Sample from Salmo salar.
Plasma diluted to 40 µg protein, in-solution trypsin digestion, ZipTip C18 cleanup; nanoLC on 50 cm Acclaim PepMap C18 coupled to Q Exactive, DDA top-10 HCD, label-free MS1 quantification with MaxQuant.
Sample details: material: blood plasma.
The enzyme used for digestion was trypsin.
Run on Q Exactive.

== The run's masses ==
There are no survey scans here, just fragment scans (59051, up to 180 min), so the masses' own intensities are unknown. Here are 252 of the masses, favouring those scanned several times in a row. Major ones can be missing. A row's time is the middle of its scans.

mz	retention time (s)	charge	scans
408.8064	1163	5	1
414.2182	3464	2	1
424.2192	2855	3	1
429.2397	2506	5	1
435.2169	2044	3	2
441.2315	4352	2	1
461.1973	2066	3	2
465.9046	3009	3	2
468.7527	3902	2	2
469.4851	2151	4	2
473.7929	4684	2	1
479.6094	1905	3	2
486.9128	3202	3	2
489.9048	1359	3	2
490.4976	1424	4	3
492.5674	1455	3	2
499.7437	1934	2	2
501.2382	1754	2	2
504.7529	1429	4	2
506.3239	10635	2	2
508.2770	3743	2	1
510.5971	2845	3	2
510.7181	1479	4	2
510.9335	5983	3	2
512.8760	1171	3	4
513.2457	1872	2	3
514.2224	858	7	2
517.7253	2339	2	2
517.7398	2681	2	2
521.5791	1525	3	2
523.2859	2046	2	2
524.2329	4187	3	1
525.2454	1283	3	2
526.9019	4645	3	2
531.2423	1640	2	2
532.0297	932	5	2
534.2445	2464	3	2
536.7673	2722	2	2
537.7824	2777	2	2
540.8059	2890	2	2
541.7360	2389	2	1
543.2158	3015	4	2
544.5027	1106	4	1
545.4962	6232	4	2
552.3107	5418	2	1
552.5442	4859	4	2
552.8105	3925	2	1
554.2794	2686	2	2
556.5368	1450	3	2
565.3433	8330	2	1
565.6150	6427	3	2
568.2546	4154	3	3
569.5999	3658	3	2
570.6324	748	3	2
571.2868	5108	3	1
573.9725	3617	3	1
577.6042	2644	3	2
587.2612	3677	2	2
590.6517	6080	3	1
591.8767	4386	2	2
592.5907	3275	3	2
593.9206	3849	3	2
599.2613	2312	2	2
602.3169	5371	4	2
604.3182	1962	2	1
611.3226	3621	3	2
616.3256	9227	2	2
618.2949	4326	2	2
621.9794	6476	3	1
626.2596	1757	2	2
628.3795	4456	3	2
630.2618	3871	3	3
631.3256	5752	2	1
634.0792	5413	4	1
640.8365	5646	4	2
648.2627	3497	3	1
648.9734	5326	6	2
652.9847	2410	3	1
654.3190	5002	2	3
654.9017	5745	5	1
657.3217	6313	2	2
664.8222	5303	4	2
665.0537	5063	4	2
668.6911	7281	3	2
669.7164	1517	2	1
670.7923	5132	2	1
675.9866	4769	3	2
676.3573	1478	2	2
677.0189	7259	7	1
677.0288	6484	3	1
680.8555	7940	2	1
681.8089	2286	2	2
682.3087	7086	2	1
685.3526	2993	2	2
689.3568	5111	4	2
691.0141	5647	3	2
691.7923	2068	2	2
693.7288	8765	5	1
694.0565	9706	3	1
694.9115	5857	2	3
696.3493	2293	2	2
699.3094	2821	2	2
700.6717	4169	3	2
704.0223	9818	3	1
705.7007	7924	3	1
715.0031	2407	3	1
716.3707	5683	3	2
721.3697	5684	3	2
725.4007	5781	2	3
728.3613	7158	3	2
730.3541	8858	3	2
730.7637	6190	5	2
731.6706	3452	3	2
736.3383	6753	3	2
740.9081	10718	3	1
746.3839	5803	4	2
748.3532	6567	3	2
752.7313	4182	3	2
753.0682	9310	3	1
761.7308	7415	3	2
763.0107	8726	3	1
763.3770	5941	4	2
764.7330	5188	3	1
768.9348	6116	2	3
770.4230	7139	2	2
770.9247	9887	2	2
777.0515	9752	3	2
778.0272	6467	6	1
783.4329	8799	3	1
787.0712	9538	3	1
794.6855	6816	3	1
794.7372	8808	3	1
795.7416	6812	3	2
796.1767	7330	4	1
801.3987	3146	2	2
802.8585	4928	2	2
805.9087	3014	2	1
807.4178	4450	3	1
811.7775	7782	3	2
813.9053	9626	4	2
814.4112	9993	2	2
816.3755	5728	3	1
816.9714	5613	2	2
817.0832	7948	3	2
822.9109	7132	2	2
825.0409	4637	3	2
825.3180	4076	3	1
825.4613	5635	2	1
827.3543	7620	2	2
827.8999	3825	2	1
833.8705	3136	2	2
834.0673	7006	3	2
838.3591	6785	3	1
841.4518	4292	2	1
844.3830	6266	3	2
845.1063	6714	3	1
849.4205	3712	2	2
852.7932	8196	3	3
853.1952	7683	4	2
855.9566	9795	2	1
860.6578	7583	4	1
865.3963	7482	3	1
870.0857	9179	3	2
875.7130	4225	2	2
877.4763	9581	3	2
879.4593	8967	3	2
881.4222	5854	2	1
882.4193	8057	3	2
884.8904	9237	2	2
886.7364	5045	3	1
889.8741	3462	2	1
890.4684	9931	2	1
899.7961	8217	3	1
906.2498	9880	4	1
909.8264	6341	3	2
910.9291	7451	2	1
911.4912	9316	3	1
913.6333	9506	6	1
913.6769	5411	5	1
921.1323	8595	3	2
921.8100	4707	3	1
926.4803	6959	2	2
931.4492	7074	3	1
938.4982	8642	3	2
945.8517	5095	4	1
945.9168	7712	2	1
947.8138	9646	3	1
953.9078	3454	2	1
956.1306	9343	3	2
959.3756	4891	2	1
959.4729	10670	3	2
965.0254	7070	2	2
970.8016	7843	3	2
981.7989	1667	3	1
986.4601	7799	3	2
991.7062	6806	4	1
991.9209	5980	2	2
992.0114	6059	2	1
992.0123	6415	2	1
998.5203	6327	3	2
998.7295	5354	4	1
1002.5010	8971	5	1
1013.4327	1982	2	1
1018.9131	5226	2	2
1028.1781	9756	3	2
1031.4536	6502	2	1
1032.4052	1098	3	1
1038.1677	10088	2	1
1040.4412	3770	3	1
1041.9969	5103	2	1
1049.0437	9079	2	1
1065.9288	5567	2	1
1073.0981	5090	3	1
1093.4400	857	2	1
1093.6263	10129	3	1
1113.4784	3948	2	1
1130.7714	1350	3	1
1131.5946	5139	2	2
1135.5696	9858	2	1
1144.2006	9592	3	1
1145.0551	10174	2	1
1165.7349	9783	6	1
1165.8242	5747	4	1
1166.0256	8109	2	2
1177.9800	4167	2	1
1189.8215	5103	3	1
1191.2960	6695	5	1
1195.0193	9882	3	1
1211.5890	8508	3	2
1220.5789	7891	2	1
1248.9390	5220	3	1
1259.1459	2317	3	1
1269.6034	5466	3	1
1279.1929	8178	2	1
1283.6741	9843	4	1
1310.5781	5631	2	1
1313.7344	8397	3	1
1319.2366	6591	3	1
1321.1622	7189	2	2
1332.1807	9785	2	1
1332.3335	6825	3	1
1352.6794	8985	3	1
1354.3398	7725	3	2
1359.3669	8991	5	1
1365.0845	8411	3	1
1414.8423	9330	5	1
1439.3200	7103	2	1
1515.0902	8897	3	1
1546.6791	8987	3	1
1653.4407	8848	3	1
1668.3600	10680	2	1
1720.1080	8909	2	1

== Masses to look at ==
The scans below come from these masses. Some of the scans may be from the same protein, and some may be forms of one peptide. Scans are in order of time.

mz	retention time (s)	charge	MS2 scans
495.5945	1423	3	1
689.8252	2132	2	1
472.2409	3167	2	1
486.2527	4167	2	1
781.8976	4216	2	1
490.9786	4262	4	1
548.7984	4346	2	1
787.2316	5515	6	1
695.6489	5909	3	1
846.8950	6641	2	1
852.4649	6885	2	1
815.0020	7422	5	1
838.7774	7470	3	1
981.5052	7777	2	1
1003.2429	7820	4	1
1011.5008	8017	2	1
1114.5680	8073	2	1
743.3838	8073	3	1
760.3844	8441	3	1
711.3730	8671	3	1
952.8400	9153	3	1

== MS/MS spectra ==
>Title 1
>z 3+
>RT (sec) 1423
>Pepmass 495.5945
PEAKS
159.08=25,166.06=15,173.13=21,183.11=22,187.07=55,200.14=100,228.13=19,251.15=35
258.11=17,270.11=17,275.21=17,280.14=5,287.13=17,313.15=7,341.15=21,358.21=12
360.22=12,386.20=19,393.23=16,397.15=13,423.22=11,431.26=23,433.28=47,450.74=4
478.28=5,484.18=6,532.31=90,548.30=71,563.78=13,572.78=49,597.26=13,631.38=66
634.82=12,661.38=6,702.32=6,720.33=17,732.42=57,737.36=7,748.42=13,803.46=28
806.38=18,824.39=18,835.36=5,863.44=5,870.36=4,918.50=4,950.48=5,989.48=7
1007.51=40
Peak assignments:
int(SA): 159.08
a2+: 200.14
b2+: 228.13
int(IH): 251.15
y2+: 275.21
int(HGSD): 397.15
y8-H2O++: 423.22
y4+: 433.28
b4+: 478.28
y5+: 548.30
y11-H2O++: 563.78
y11++: 572.78
y6+: 661.38
b7-NH3+: 720.33
b7+: 737.36
y7+: 748.42
b8-H2O+: 806.38
b8+: 824.39
y8+: 863.44
y9+: 950.48
y10-H2O+: 989.48
y10+: 1007.51
Assignment: NIIHGSDSLDSAKK [near certain, 99%]
Protein: Nucleoside diphosphate kinase (nme1, B5DGC6)
Probable co-eluting peptide: ADATVTANVK/2 at m/z 495.27, with b2+ 187.07, b3+ 258.11, y3+ 360.22, y4+ 431.26, y5+ 532.31, y6+ 631.38, y7+ 732.42, y8+ 803.46

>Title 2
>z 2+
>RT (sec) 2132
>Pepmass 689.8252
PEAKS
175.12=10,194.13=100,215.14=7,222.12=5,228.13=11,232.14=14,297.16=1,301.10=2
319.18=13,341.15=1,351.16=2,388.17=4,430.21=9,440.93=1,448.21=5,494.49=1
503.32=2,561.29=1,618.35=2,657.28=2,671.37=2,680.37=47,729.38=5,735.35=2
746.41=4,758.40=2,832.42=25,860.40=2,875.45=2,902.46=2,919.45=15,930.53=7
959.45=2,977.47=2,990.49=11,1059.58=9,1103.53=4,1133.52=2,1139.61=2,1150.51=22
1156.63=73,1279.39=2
Peak assignments:
y1+: 175.12
b2+: 228.13
b3+: 388.17
y8+: 990.49
y9+: 1150.51
Assignment: VQC(cam)LWC(cam)LGDAR with an M+1 precursor [long shot, 30%]
Protein: WD repeat-containing protein 26 (LOC106584119, A0A1S3PA40), if the peptide is right

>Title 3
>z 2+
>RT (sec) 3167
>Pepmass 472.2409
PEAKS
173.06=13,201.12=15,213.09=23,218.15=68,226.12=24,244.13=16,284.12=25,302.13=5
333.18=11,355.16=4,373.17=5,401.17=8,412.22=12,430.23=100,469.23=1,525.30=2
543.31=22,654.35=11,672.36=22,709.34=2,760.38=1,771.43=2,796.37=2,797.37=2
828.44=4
Peak assignments:
b2+: 173.06
y2-NH3+: 201.12
int(PD): 213.09
y2+: 218.15
a3+: 244.13
int(PDA): 284.12
y3+: 333.18
a4+: 373.17
b4+: 401.17
y4-H2O+: 412.22
y4+: 430.23
y5-H2O+: 525.30
y5+: 543.31
y6-H2O+: 654.35
y6+: 672.36
y7+: 771.43
b8+: 797.37
y8+: 828.44
Assignment: N(deam)GVEIPDAK [near certain, 99%]
Protein: Beta-2-microglobulin (B2m, Q9DD37)

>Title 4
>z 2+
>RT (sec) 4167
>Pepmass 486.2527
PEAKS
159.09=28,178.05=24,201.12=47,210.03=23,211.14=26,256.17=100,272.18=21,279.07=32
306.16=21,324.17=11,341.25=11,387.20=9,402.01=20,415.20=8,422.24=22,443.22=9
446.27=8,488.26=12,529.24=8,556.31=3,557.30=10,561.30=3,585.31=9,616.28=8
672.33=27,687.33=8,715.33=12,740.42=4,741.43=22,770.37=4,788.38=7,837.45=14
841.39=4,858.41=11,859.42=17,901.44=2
Peak assignments:
immonium W: 159.09
a2+: 272.18
b3+: 387.20
y3+: 422.24
y5+: 672.33
y6+: 858.41
Assignment: IWSYFQK [likely, 75%]
Protein: LOW QUALITY PROTEIN: ectonucleotide pyrophosphatase/phosphodiesterase family member 2-like (LOC106597885, A0ABM3D1C0), if the peptide is right

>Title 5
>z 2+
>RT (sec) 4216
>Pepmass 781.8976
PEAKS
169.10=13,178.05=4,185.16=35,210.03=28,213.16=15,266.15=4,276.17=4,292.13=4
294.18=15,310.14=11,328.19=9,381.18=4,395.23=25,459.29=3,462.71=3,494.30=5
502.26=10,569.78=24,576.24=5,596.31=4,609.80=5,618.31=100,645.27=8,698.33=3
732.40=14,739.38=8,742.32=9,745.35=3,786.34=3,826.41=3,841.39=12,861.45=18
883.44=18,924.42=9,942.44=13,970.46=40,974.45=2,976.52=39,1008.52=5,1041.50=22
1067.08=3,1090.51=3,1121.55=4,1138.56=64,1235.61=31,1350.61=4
Peak assignments:
int(PA): 169.10
a2+: 185.16
b2+: 213.16
int(PPA): 266.15
y2-H2O+: 276.17
y2+: 294.18
int(DPP): 310.14
b3+: 328.19
int(DPPA): 381.18
y3+: 395.23
y4+: 494.30
y11++: 569.78
y12-NH3++: 609.80
y12++: 618.31
y6+: 739.38
y7+: 826.41
y8+: 883.44
y9+: 970.46
y10+: 1041.50
y11-NH3+: 1121.55
y11+: 1138.56
y12+: 1235.61
Assignment: LVDPPASGSNMVTFK [near certain, 99%]
Protein: Transferrin receptor protein 1 (tfr1a, A0A1S3QWQ7)

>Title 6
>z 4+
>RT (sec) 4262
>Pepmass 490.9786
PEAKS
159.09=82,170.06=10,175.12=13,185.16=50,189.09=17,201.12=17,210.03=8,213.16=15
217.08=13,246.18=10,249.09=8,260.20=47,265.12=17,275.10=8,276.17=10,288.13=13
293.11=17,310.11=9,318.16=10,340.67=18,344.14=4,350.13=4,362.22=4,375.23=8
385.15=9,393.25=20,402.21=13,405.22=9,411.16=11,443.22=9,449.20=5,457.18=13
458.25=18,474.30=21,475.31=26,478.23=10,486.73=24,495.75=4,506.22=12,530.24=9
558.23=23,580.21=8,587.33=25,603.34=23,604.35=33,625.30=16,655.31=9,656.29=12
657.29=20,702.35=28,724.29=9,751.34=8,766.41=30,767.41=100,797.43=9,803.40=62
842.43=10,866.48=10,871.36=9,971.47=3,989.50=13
Peak assignments:
immonium W: 159.09
y2+: 246.18
b2+: 276.17
int(DGH): 310.11
int(EYG): 350.13
y3+: 393.25
y7++: 402.21
b3+: 405.22
int(TDGH): 411.16
int(DGHF): 457.18
int(KEYG): 478.23
y8-NH3++: 486.73
y5+: 587.33
b5+: 625.30
y6+: 702.35
y7+: 803.40
b7+: 871.36
y8-H2O+: 971.47
Assignment: FKEYGMDTWTDGHFVK [near certain, 99%]
Protein: Transferrin receptor protein 1 (tfr1a, A0A1S3QWQ7)

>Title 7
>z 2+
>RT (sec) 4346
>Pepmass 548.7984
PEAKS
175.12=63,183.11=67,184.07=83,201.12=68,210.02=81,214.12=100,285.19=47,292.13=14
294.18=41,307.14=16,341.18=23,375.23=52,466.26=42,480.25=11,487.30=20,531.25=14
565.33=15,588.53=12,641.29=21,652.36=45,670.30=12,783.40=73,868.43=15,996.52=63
Peak assignments: none
Assignment: unidentified

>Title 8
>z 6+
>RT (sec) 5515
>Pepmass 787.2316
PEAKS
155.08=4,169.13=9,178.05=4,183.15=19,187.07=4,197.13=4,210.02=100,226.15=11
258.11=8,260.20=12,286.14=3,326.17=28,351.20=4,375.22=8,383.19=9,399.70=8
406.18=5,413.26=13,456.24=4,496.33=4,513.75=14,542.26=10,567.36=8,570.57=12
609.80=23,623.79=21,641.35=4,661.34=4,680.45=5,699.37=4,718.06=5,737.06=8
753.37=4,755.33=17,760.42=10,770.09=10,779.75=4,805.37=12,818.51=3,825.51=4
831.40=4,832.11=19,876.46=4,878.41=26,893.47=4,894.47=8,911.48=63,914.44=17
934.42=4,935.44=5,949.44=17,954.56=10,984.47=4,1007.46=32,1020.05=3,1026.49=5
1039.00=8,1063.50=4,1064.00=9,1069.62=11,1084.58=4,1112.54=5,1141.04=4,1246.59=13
Peak assignments: none
Assignment: unassigned

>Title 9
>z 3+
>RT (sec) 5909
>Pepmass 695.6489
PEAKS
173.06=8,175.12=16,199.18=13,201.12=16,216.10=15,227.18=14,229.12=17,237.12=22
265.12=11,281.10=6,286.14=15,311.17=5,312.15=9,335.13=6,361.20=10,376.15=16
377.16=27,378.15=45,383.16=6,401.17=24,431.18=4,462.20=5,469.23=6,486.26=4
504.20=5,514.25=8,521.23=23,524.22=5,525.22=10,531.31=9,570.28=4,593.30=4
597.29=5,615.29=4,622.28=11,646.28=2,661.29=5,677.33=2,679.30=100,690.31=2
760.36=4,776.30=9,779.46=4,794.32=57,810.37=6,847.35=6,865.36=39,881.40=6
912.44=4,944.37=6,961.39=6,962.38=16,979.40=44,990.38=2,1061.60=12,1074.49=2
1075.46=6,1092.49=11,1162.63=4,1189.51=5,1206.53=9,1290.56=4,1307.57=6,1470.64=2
Peak assignments:
b2+: 173.06
y1+: 175.12
int(DL-CO): 201.12
int(TN): 216.10
int(DL): 229.12
int(TY-CO): 237.12
int(TY): 265.12
b3+: 286.14
y2+: 361.20
b4-H2O+: 383.16
b4+: 401.17
a5+: 486.26
y3-NH3+: 504.20
b5+: 514.25
y3+: 521.23
b6-H2O+: 597.29
b6+: 615.29
y4+: 622.28
y5-H2O+: 661.29
y5+: 679.30
b7-H2O+: 760.36
y6+: 794.32
y7-H2O+: 847.35
y7+: 865.36
y8-H2O+: 961.39
y8-NH3+: 962.38
y8+: 979.40
y9-NH3+: 1075.46
y9+: 1092.49
y10-NH3+: 1189.51
y10+: 1206.53
y11+: 1307.57
y12+: 1470.64
Assignment: GDLDLTYTNLNADGTC(cam)WR [near certain, 99%]
Protein: Lipocalin (LIPO, B5XCL8)

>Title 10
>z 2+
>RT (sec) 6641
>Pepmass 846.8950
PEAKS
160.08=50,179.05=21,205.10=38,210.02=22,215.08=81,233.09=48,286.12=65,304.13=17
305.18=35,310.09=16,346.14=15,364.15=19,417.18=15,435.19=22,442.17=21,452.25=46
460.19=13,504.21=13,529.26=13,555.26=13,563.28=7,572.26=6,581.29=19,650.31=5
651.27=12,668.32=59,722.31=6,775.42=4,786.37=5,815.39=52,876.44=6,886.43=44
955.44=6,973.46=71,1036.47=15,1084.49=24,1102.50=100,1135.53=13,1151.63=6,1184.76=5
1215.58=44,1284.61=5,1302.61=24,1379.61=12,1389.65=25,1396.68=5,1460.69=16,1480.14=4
Peak assignments:
a2+: 205.10
b2-H2O+: 215.08
b2+: 233.09
b3-H2O+: 286.12
b3+: 304.13
y3+: 305.18
int(FSE): 364.15
int(ESAF): 435.19
y4+: 452.25
b5-H2O+: 460.19
y5-H2O+: 563.28
y5+: 581.29
y6-H2O+: 650.31
y6+: 668.32
y7+: 815.39
y8+: 886.43
y9+: 973.46
y10-H2O+: 1084.49
y10+: 1102.50
y11+: 1215.58
y12-H2O+: 1284.61
y12+: 1302.61
y13+: 1389.65
y14+: 1460.69
Assignment: MTASSIESAFSEFASK [near certain, 99%]
Protein: Transferrin receptor protein 1 (tfr1a, A0A1S3QWQ7)

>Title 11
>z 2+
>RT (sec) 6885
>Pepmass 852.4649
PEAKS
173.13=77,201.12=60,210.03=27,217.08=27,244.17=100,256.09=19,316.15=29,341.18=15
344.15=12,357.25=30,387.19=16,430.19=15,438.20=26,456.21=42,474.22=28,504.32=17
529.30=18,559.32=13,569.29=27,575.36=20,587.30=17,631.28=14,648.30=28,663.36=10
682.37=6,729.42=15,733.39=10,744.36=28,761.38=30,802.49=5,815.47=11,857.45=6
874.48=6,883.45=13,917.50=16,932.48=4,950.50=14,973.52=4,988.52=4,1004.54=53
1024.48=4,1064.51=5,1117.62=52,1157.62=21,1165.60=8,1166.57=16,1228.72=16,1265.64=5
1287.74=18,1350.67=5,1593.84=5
Peak assignments:
a2+: 173.13
b2+: 201.12
int(DT): 217.08
y2+: 244.17
b3+: 316.15
y3+: 357.25
int(LDTG): 387.19
int(ISDN): 430.19
b5-H2O+: 456.21
b5+: 474.22
y4+: 504.32
y10++: 559.32
b6-H2O+: 569.29
y5+: 575.36
b6+: 587.30
b7-H2O+: 682.37
y7+: 802.49
y8+: 917.50
y9+: 1004.54
y10+: 1117.62
Assignment: SLDTGIISDNIAFLPK [near certain, 99%]
Protein: Lipocalin (LIPO, B5XCL8)

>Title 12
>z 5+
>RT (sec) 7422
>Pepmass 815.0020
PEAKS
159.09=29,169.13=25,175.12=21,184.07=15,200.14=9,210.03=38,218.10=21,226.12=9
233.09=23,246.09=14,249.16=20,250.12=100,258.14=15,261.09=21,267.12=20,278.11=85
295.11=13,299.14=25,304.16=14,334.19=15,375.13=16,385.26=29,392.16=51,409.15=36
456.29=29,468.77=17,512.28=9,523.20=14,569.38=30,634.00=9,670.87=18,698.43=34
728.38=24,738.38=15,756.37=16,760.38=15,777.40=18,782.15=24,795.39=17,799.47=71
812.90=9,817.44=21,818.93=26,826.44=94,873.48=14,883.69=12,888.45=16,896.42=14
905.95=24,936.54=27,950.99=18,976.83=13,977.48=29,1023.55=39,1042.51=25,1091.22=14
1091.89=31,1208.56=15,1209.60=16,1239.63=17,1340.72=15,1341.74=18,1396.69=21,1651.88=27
Peak assignments:
immonium W: 159.09
y1+: 175.12
int(NM-CO): 218.10
int(NM): 246.09
a2+: 250.12
b2-NH3+: 261.09
int(MY-CO): 267.12
b2+: 278.11
int(MY): 295.11
int(PVH): 334.19
b3-NH3+: 375.13
y3+: 385.26
b3+: 392.16
int(YNM): 409.15
y4+: 456.29
y8++: 468.77
y9++: 512.28
b4+: 523.20
y5+: 569.38
y12++: 670.87
y6+: 698.43
y13++: 728.38
y21+++: 777.40
int(PVHWQF): 795.39
y7+: 799.47
y15-H2O++: 817.44
y15++: 826.44
y25+++: 976.83
y9+: 1023.55
y28+++: 1091.22
y12+: 1340.72
y15+: 1651.88
Assignment: NYNMYIFPVHWQFGQLDQHPVDGFLSHTELAPLR with an M+1 precursor [long shot, 30%]; else NYNMYIFPVHWQFGQ(deam)LDQHPVDGFLSHTELAPLR [long shot, 25%]; else NYNMYIFPVHWQFGQLDQ(deam)HPVDGFLSHTELAPLR [long shot, 25%]
Protein: SPARC (SPRC, B5XCF1), if the peptide is right

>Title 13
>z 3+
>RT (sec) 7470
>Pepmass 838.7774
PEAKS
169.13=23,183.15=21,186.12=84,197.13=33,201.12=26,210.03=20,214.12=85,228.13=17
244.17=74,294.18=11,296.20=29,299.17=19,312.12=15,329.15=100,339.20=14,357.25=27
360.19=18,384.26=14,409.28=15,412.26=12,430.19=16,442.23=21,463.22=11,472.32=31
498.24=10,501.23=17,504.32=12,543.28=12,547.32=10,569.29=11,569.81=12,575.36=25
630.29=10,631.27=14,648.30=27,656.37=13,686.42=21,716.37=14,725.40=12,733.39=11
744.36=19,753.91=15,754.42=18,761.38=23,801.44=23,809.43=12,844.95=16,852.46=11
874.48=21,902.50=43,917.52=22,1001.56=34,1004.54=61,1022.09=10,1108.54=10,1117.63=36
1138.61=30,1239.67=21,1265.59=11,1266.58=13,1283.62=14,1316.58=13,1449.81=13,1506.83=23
Peak assignments:
y2+: 244.17
int(NIA): 299.17
y3+: 357.25
int(ISDN): 430.19
int(FSLD): 463.22
y4+: 504.32
y5+: 575.36
y16++: 852.46
y8+: 917.52
y9+: 1004.54
y10+: 1117.63
b11-H2O+: 1265.59
b11-NH3+: 1266.58
b11+: 1283.62
Assignment: QKFMQFSLDTGIISDNIAFLPK with an M+1 precursor [very likely, 90%]
Protein: Lipocalin (LIPO, B5XCL8)

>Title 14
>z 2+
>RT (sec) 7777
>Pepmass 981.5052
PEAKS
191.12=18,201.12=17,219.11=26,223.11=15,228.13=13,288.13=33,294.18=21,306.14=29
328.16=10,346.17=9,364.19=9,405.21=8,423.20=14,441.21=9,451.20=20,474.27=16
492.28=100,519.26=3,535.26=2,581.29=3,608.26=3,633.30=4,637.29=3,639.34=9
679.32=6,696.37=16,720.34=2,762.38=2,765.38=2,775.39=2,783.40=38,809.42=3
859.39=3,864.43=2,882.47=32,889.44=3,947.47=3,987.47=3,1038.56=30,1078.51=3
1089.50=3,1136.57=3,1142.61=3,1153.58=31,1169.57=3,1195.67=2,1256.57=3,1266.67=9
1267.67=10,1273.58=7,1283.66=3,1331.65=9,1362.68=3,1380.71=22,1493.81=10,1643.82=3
Peak assignments:
a2+: 191.12
b2+: 219.11
int(IN): 228.13
b3-H2O+: 288.13
y2+: 294.18
b3+: 306.14
int(FPT-H2O): 328.16
int(FPT): 346.17
int(SYI): 364.19
b4-H2O+: 451.20
y4-H2O+: 474.27
y4+: 492.28
y5+: 639.34
y6+: 696.37
y7+: 783.40
b7+: 809.42
y8+: 882.47
y10+: 1038.56
y11-NH3+: 1136.57
y11+: 1153.58
y12+: 1266.67
y12+ isotope: 1267.67
y13+: 1380.71
y14+: 1493.81
Assignment: AFSYINLDGVVSGFPTFK [near certain, 99%]
Protein: Transferrin receptor protein 1 (tfr1a, A0A1S3QWQ7)

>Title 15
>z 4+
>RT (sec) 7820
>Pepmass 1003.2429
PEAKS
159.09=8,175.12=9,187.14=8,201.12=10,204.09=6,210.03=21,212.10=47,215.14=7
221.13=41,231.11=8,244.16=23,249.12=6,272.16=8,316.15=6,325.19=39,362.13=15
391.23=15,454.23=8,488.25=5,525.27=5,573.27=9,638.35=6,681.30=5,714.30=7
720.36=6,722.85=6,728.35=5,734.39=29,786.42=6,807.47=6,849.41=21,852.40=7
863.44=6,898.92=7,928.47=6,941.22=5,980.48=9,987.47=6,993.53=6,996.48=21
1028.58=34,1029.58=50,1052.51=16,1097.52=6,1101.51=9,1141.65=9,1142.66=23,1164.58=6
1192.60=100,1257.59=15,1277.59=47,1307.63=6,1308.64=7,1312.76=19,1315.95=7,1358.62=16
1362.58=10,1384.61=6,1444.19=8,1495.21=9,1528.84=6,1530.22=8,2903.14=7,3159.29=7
Peak assignments:
y1+: 175.12
a2+: 221.13
b2-H2O+: 231.11
b2+: 249.12
int(TGL): 272.16
int(PNL): 325.19
int(PNLY): 488.25
y12++: 722.85
y6+: 734.39
y7+: 849.41
y8+: 996.48
b22-H2O++: 1164.58
y10+: 1192.60
y11+: 1307.63
y11+ isotope: 1308.64
y24++: 1358.62
Assignment: TFPNLYTLATGLYPESHGIVGNSMHDPVFDANFNLR with an M+2 precursor [likely, 70%]; else TFPNLYTLATGLYPESHGIVGN(deam)SMHDPVFDANFNLR with an M+1 precursor [long shot, 15%]
Either deamidation, or the instrument picked a heavier isotope.
Protein: LOW QUALITY PROTEIN: ectonucleotide pyrophosphatase/phosphodiesterase family member 2-like (LOC106597885, A0ABM3D1C0)

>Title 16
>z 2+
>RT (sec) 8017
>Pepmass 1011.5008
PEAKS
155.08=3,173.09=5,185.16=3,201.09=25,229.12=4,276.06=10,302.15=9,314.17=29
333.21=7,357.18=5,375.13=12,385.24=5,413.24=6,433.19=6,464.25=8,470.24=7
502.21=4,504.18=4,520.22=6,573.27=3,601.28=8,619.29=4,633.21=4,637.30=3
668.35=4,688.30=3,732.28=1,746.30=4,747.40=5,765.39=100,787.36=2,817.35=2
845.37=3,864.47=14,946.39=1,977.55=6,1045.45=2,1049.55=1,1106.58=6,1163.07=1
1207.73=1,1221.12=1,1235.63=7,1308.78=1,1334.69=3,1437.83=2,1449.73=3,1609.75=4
Peak assignments:
b2+: 229.12
a4+: 385.24
b4+: 413.24
b10++: 601.28
y7+: 977.55
b9+: 1045.45
y8+: 1106.58
y12+: 1609.75
Assignment: DIALMDEQEREEFIRK [very likely, 90%]
Protein: PR domain zinc finger protein 15 (LOC106567952, A0A1S3LR96)

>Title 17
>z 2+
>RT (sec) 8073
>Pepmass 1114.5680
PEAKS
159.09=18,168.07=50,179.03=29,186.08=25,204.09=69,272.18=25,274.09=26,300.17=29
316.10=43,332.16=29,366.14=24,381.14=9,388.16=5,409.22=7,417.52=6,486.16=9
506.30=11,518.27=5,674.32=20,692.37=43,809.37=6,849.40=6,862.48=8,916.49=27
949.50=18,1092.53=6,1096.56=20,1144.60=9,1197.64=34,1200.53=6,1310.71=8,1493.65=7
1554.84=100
Peak assignments:
int(PAY): 332.16
y3+: 409.22
b6+: 674.32
y6+: 692.37
y8+: 862.48
y9+: 949.50
y10+: 1096.56
y11+: 1197.64
y12+: 1310.71
y14+: 1554.84
Assignment: LNDPAYPFITFSGIPSVSFR [very likely, 90%]
Protein: Transferrin receptor protein 1 (tfr1a, A0A1S3QWQ7)

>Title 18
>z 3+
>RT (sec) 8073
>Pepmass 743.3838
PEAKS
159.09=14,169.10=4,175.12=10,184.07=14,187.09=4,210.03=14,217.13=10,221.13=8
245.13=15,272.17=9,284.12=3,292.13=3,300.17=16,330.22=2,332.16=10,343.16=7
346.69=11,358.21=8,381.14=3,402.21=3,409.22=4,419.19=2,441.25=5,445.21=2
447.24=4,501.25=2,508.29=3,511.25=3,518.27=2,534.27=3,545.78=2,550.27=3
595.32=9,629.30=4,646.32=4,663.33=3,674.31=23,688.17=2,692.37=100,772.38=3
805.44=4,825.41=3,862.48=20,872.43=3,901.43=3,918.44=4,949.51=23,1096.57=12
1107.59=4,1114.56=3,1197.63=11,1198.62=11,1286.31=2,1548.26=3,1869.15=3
Same neutral mass as scan 17, at another charge and at about the same time. Recurring here: that scan's b6+, y3+, y6+, y8+, y9+, y10+ and y11+.
Peak assignments:
int(PA): 169.10
y1+: 175.12
int(PF-CO): 217.13
int(PF): 245.13
int(DPA): 284.12
int(FSG): 292.13
int(PAY): 332.16
b3+: 343.16
y6++: 346.69
int(PFI): 358.21
y3+: 409.22
y4+: 508.29
b5+: 511.25
y5+: 595.32
a6+: 646.32
b6+: 674.31
y6+: 692.37
y7+: 805.44
y8+: 862.48
b8+: 918.44
y9+: 949.51
y10+: 1096.57
b10-H2O+: 1114.56
y11+: 1197.63
y11+ isotope: 1198.62
Assignment: LNDPAYPFITFSGIPSVSFR [near certain, 99%]
Protein: Transferrin receptor protein 1 (tfr1a, A0A1S3QWQ7)

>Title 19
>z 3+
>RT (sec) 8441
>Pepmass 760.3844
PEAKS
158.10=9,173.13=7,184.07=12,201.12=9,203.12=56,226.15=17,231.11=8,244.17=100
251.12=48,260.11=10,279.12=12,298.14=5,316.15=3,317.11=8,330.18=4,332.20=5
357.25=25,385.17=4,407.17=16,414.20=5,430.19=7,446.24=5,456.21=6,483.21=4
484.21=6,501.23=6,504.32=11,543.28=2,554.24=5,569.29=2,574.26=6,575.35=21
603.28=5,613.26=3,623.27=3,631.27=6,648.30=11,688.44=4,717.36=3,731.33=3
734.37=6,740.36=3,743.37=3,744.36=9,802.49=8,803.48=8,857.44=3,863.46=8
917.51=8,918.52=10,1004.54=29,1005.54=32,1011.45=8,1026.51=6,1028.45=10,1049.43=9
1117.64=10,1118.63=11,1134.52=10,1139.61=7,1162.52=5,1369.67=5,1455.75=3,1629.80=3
Compared with scan 11, the neutral mass is about 575.22 Da heavier. The peaks in common include that scan's y2+, y3+, y4+, y5+, y7+, y8+, y9+ and y10+. Shifted by that mass: scan 11's b5+ to 1049.43 (b9+ here), b6+ to 1162.52 (b10+ here).
Peak assignments:
int(SL-CO): 173.13
int(SL): 201.12
y2-H2O+: 226.15
y2+: 244.17
a2+: 251.12
int(MQ): 260.11
b2+: 279.12
int(ISD-H2O): 298.14
int(ISD): 316.15
int(SDN): 317.11
int(IAF): 332.20
y3+: 357.25
b3+: 407.17
int(DNIA): 414.20
int(ISDN): 430.19
int(NIAF): 446.24
y4+: 504.32
b4+: 554.24
y5+: 575.35
b5-H2O+: 623.27
y6+: 688.44
y7+: 802.49
y7+ isotope: 803.48
y16++: 863.46
y8+: 917.51
y9+: 1004.54
y9+ isotope: 1005.54
b9+: 1049.43
y10+: 1117.64
a10+: 1134.52
b10+: 1162.52
Assignment: FMQFSLDTGIISDNIAFLPK and a sodium ion in place of a proton (+21.982 Da), position not fixed by the fragments [very likely, 90%]
Protein: Lipocalin (LIPO, B5XCL8)

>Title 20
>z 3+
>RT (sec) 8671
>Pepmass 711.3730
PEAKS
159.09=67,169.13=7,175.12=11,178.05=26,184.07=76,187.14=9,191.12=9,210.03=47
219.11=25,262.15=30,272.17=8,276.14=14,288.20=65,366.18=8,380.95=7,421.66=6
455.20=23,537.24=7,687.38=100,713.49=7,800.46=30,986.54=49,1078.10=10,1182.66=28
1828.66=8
Peak assignments:
immonium W: 159.09
y1+: 175.12
a2+: 191.12
b2+: 219.11
int(FQ): 276.14
y2+: 288.20
b3+: 366.18
int(PGNW): 455.20
y6+: 687.38
y7+: 800.46
y8+: 986.54
y10+: 1182.66
Assignment: AFFQPGNWPVWLGINDLR with an M+2 precursor [very likely, 90%]
Protein: C-type lectin domain family 11 member A (clec11a, A0A1S3S8H7)

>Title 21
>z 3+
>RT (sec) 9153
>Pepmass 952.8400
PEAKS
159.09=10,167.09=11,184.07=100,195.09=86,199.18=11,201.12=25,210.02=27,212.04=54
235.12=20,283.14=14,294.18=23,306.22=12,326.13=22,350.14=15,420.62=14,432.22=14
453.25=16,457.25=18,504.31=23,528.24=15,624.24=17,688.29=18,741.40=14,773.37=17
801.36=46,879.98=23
Peak assignments:
a2+: 167.09
b2+: 195.09
y2+: 294.18
b3+: 326.13
int(PHD): 350.14
y3+: 457.25
b6+: 688.29
y6+: 741.40
b7+: 801.36
y15++: 879.98
Assignment: GHMTNFLPSIPHDVVLMLINAVYFK [very likely, 90%]
Protein: Alpha-2-antiplasmin-like (LOC106603572, A0A1S3RM62)

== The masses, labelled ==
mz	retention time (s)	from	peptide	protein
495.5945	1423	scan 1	NIIHGSDSLDSAKK	nme1
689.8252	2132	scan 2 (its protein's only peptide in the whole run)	VQC(cam)LWC(cam)LGDAR with an M+1 precursor (only a guess)	WD repeat-containing protein 26 (A0A1S3PA40), if the peptide is right (rests on one peptide)
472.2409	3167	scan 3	N(deam)GVEIPDAK	B2m
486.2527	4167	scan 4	IWSYFQK (uncertain)	LOW QUALITY PROTEIN: ectonucleotide pyrophosphatase/phosphodiesterase family member 2-like (A0ABM3D1C0), if the peptide is right
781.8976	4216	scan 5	LVDPPASGSNMVTFK	tfr1a
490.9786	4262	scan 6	FKEYGMDTWTDGHFVK	tfr1a
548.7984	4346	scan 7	no label	-
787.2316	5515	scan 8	no label	-
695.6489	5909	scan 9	GDLDLTYTNLNADGTC(cam)WR	LIPO
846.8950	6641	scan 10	MTASSIESAFSEFASK	tfr1a
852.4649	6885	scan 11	SLDTGIISDNIAFLPK	LIPO
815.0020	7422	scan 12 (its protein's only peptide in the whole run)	NYNMYIFPVHWQFGQLDQHPVDGFLSHTELAPLR with an M+1 precursor (only a guess)	SPRC, if the peptide is right (rests on one peptide)
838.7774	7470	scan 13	QKFMQFSLDTGIISDNIAFLPK with an M+1 precursor	LIPO
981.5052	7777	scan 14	AFSYINLDGVVSGFPTFK	tfr1a
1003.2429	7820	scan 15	TFPNLYTLATGLYPESHGIVGNSMHDPVFDANFNLR with an M+2 precursor (uncertain)	LOW QUALITY PROTEIN: ectonucleotide pyrophosphatase/phosphodiesterase family member 2-like (A0ABM3D1C0)
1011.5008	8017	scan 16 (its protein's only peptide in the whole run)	DIALMDEQEREEFIRK	PR domain zinc finger protein 15 (A0A1S3LR96) (rests on one peptide)
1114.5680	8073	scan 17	LNDPAYPFITFSGIPSVSFR	tfr1a
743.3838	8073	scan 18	LNDPAYPFITFSGIPSVSFR	tfr1a
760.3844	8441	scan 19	FMQFSLDTGIISDNIAFLPK, carrying a sodium ion in place of a proton (+21.982 Da) at an undetermined site	LIPO
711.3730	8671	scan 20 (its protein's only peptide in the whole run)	AFFQPGNWPVWLGINDLR with an M+2 precursor	clec11a (rests on one peptide)
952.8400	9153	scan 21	GHMTNFLPSIPHDVVLMLINAVYFK	Alpha-2-antiplasmin-like (A0A1S3RM62)

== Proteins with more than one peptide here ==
- Scans 5, 6, 10, 14, 17 and 18: 5 peptides of Transferrin receptor protein 1 (tfr1a, A0A1S3QWQ7). These scans cover residues 143-158, 178-208, 476-493 and 539-558 of its 771 residues.
- Scans 9, 11, 13 and 19: 4 peptides of Lipocalin (LIPO, B5XCL8). These scans cover residues 67-84 and 153-174 of its 181 residues.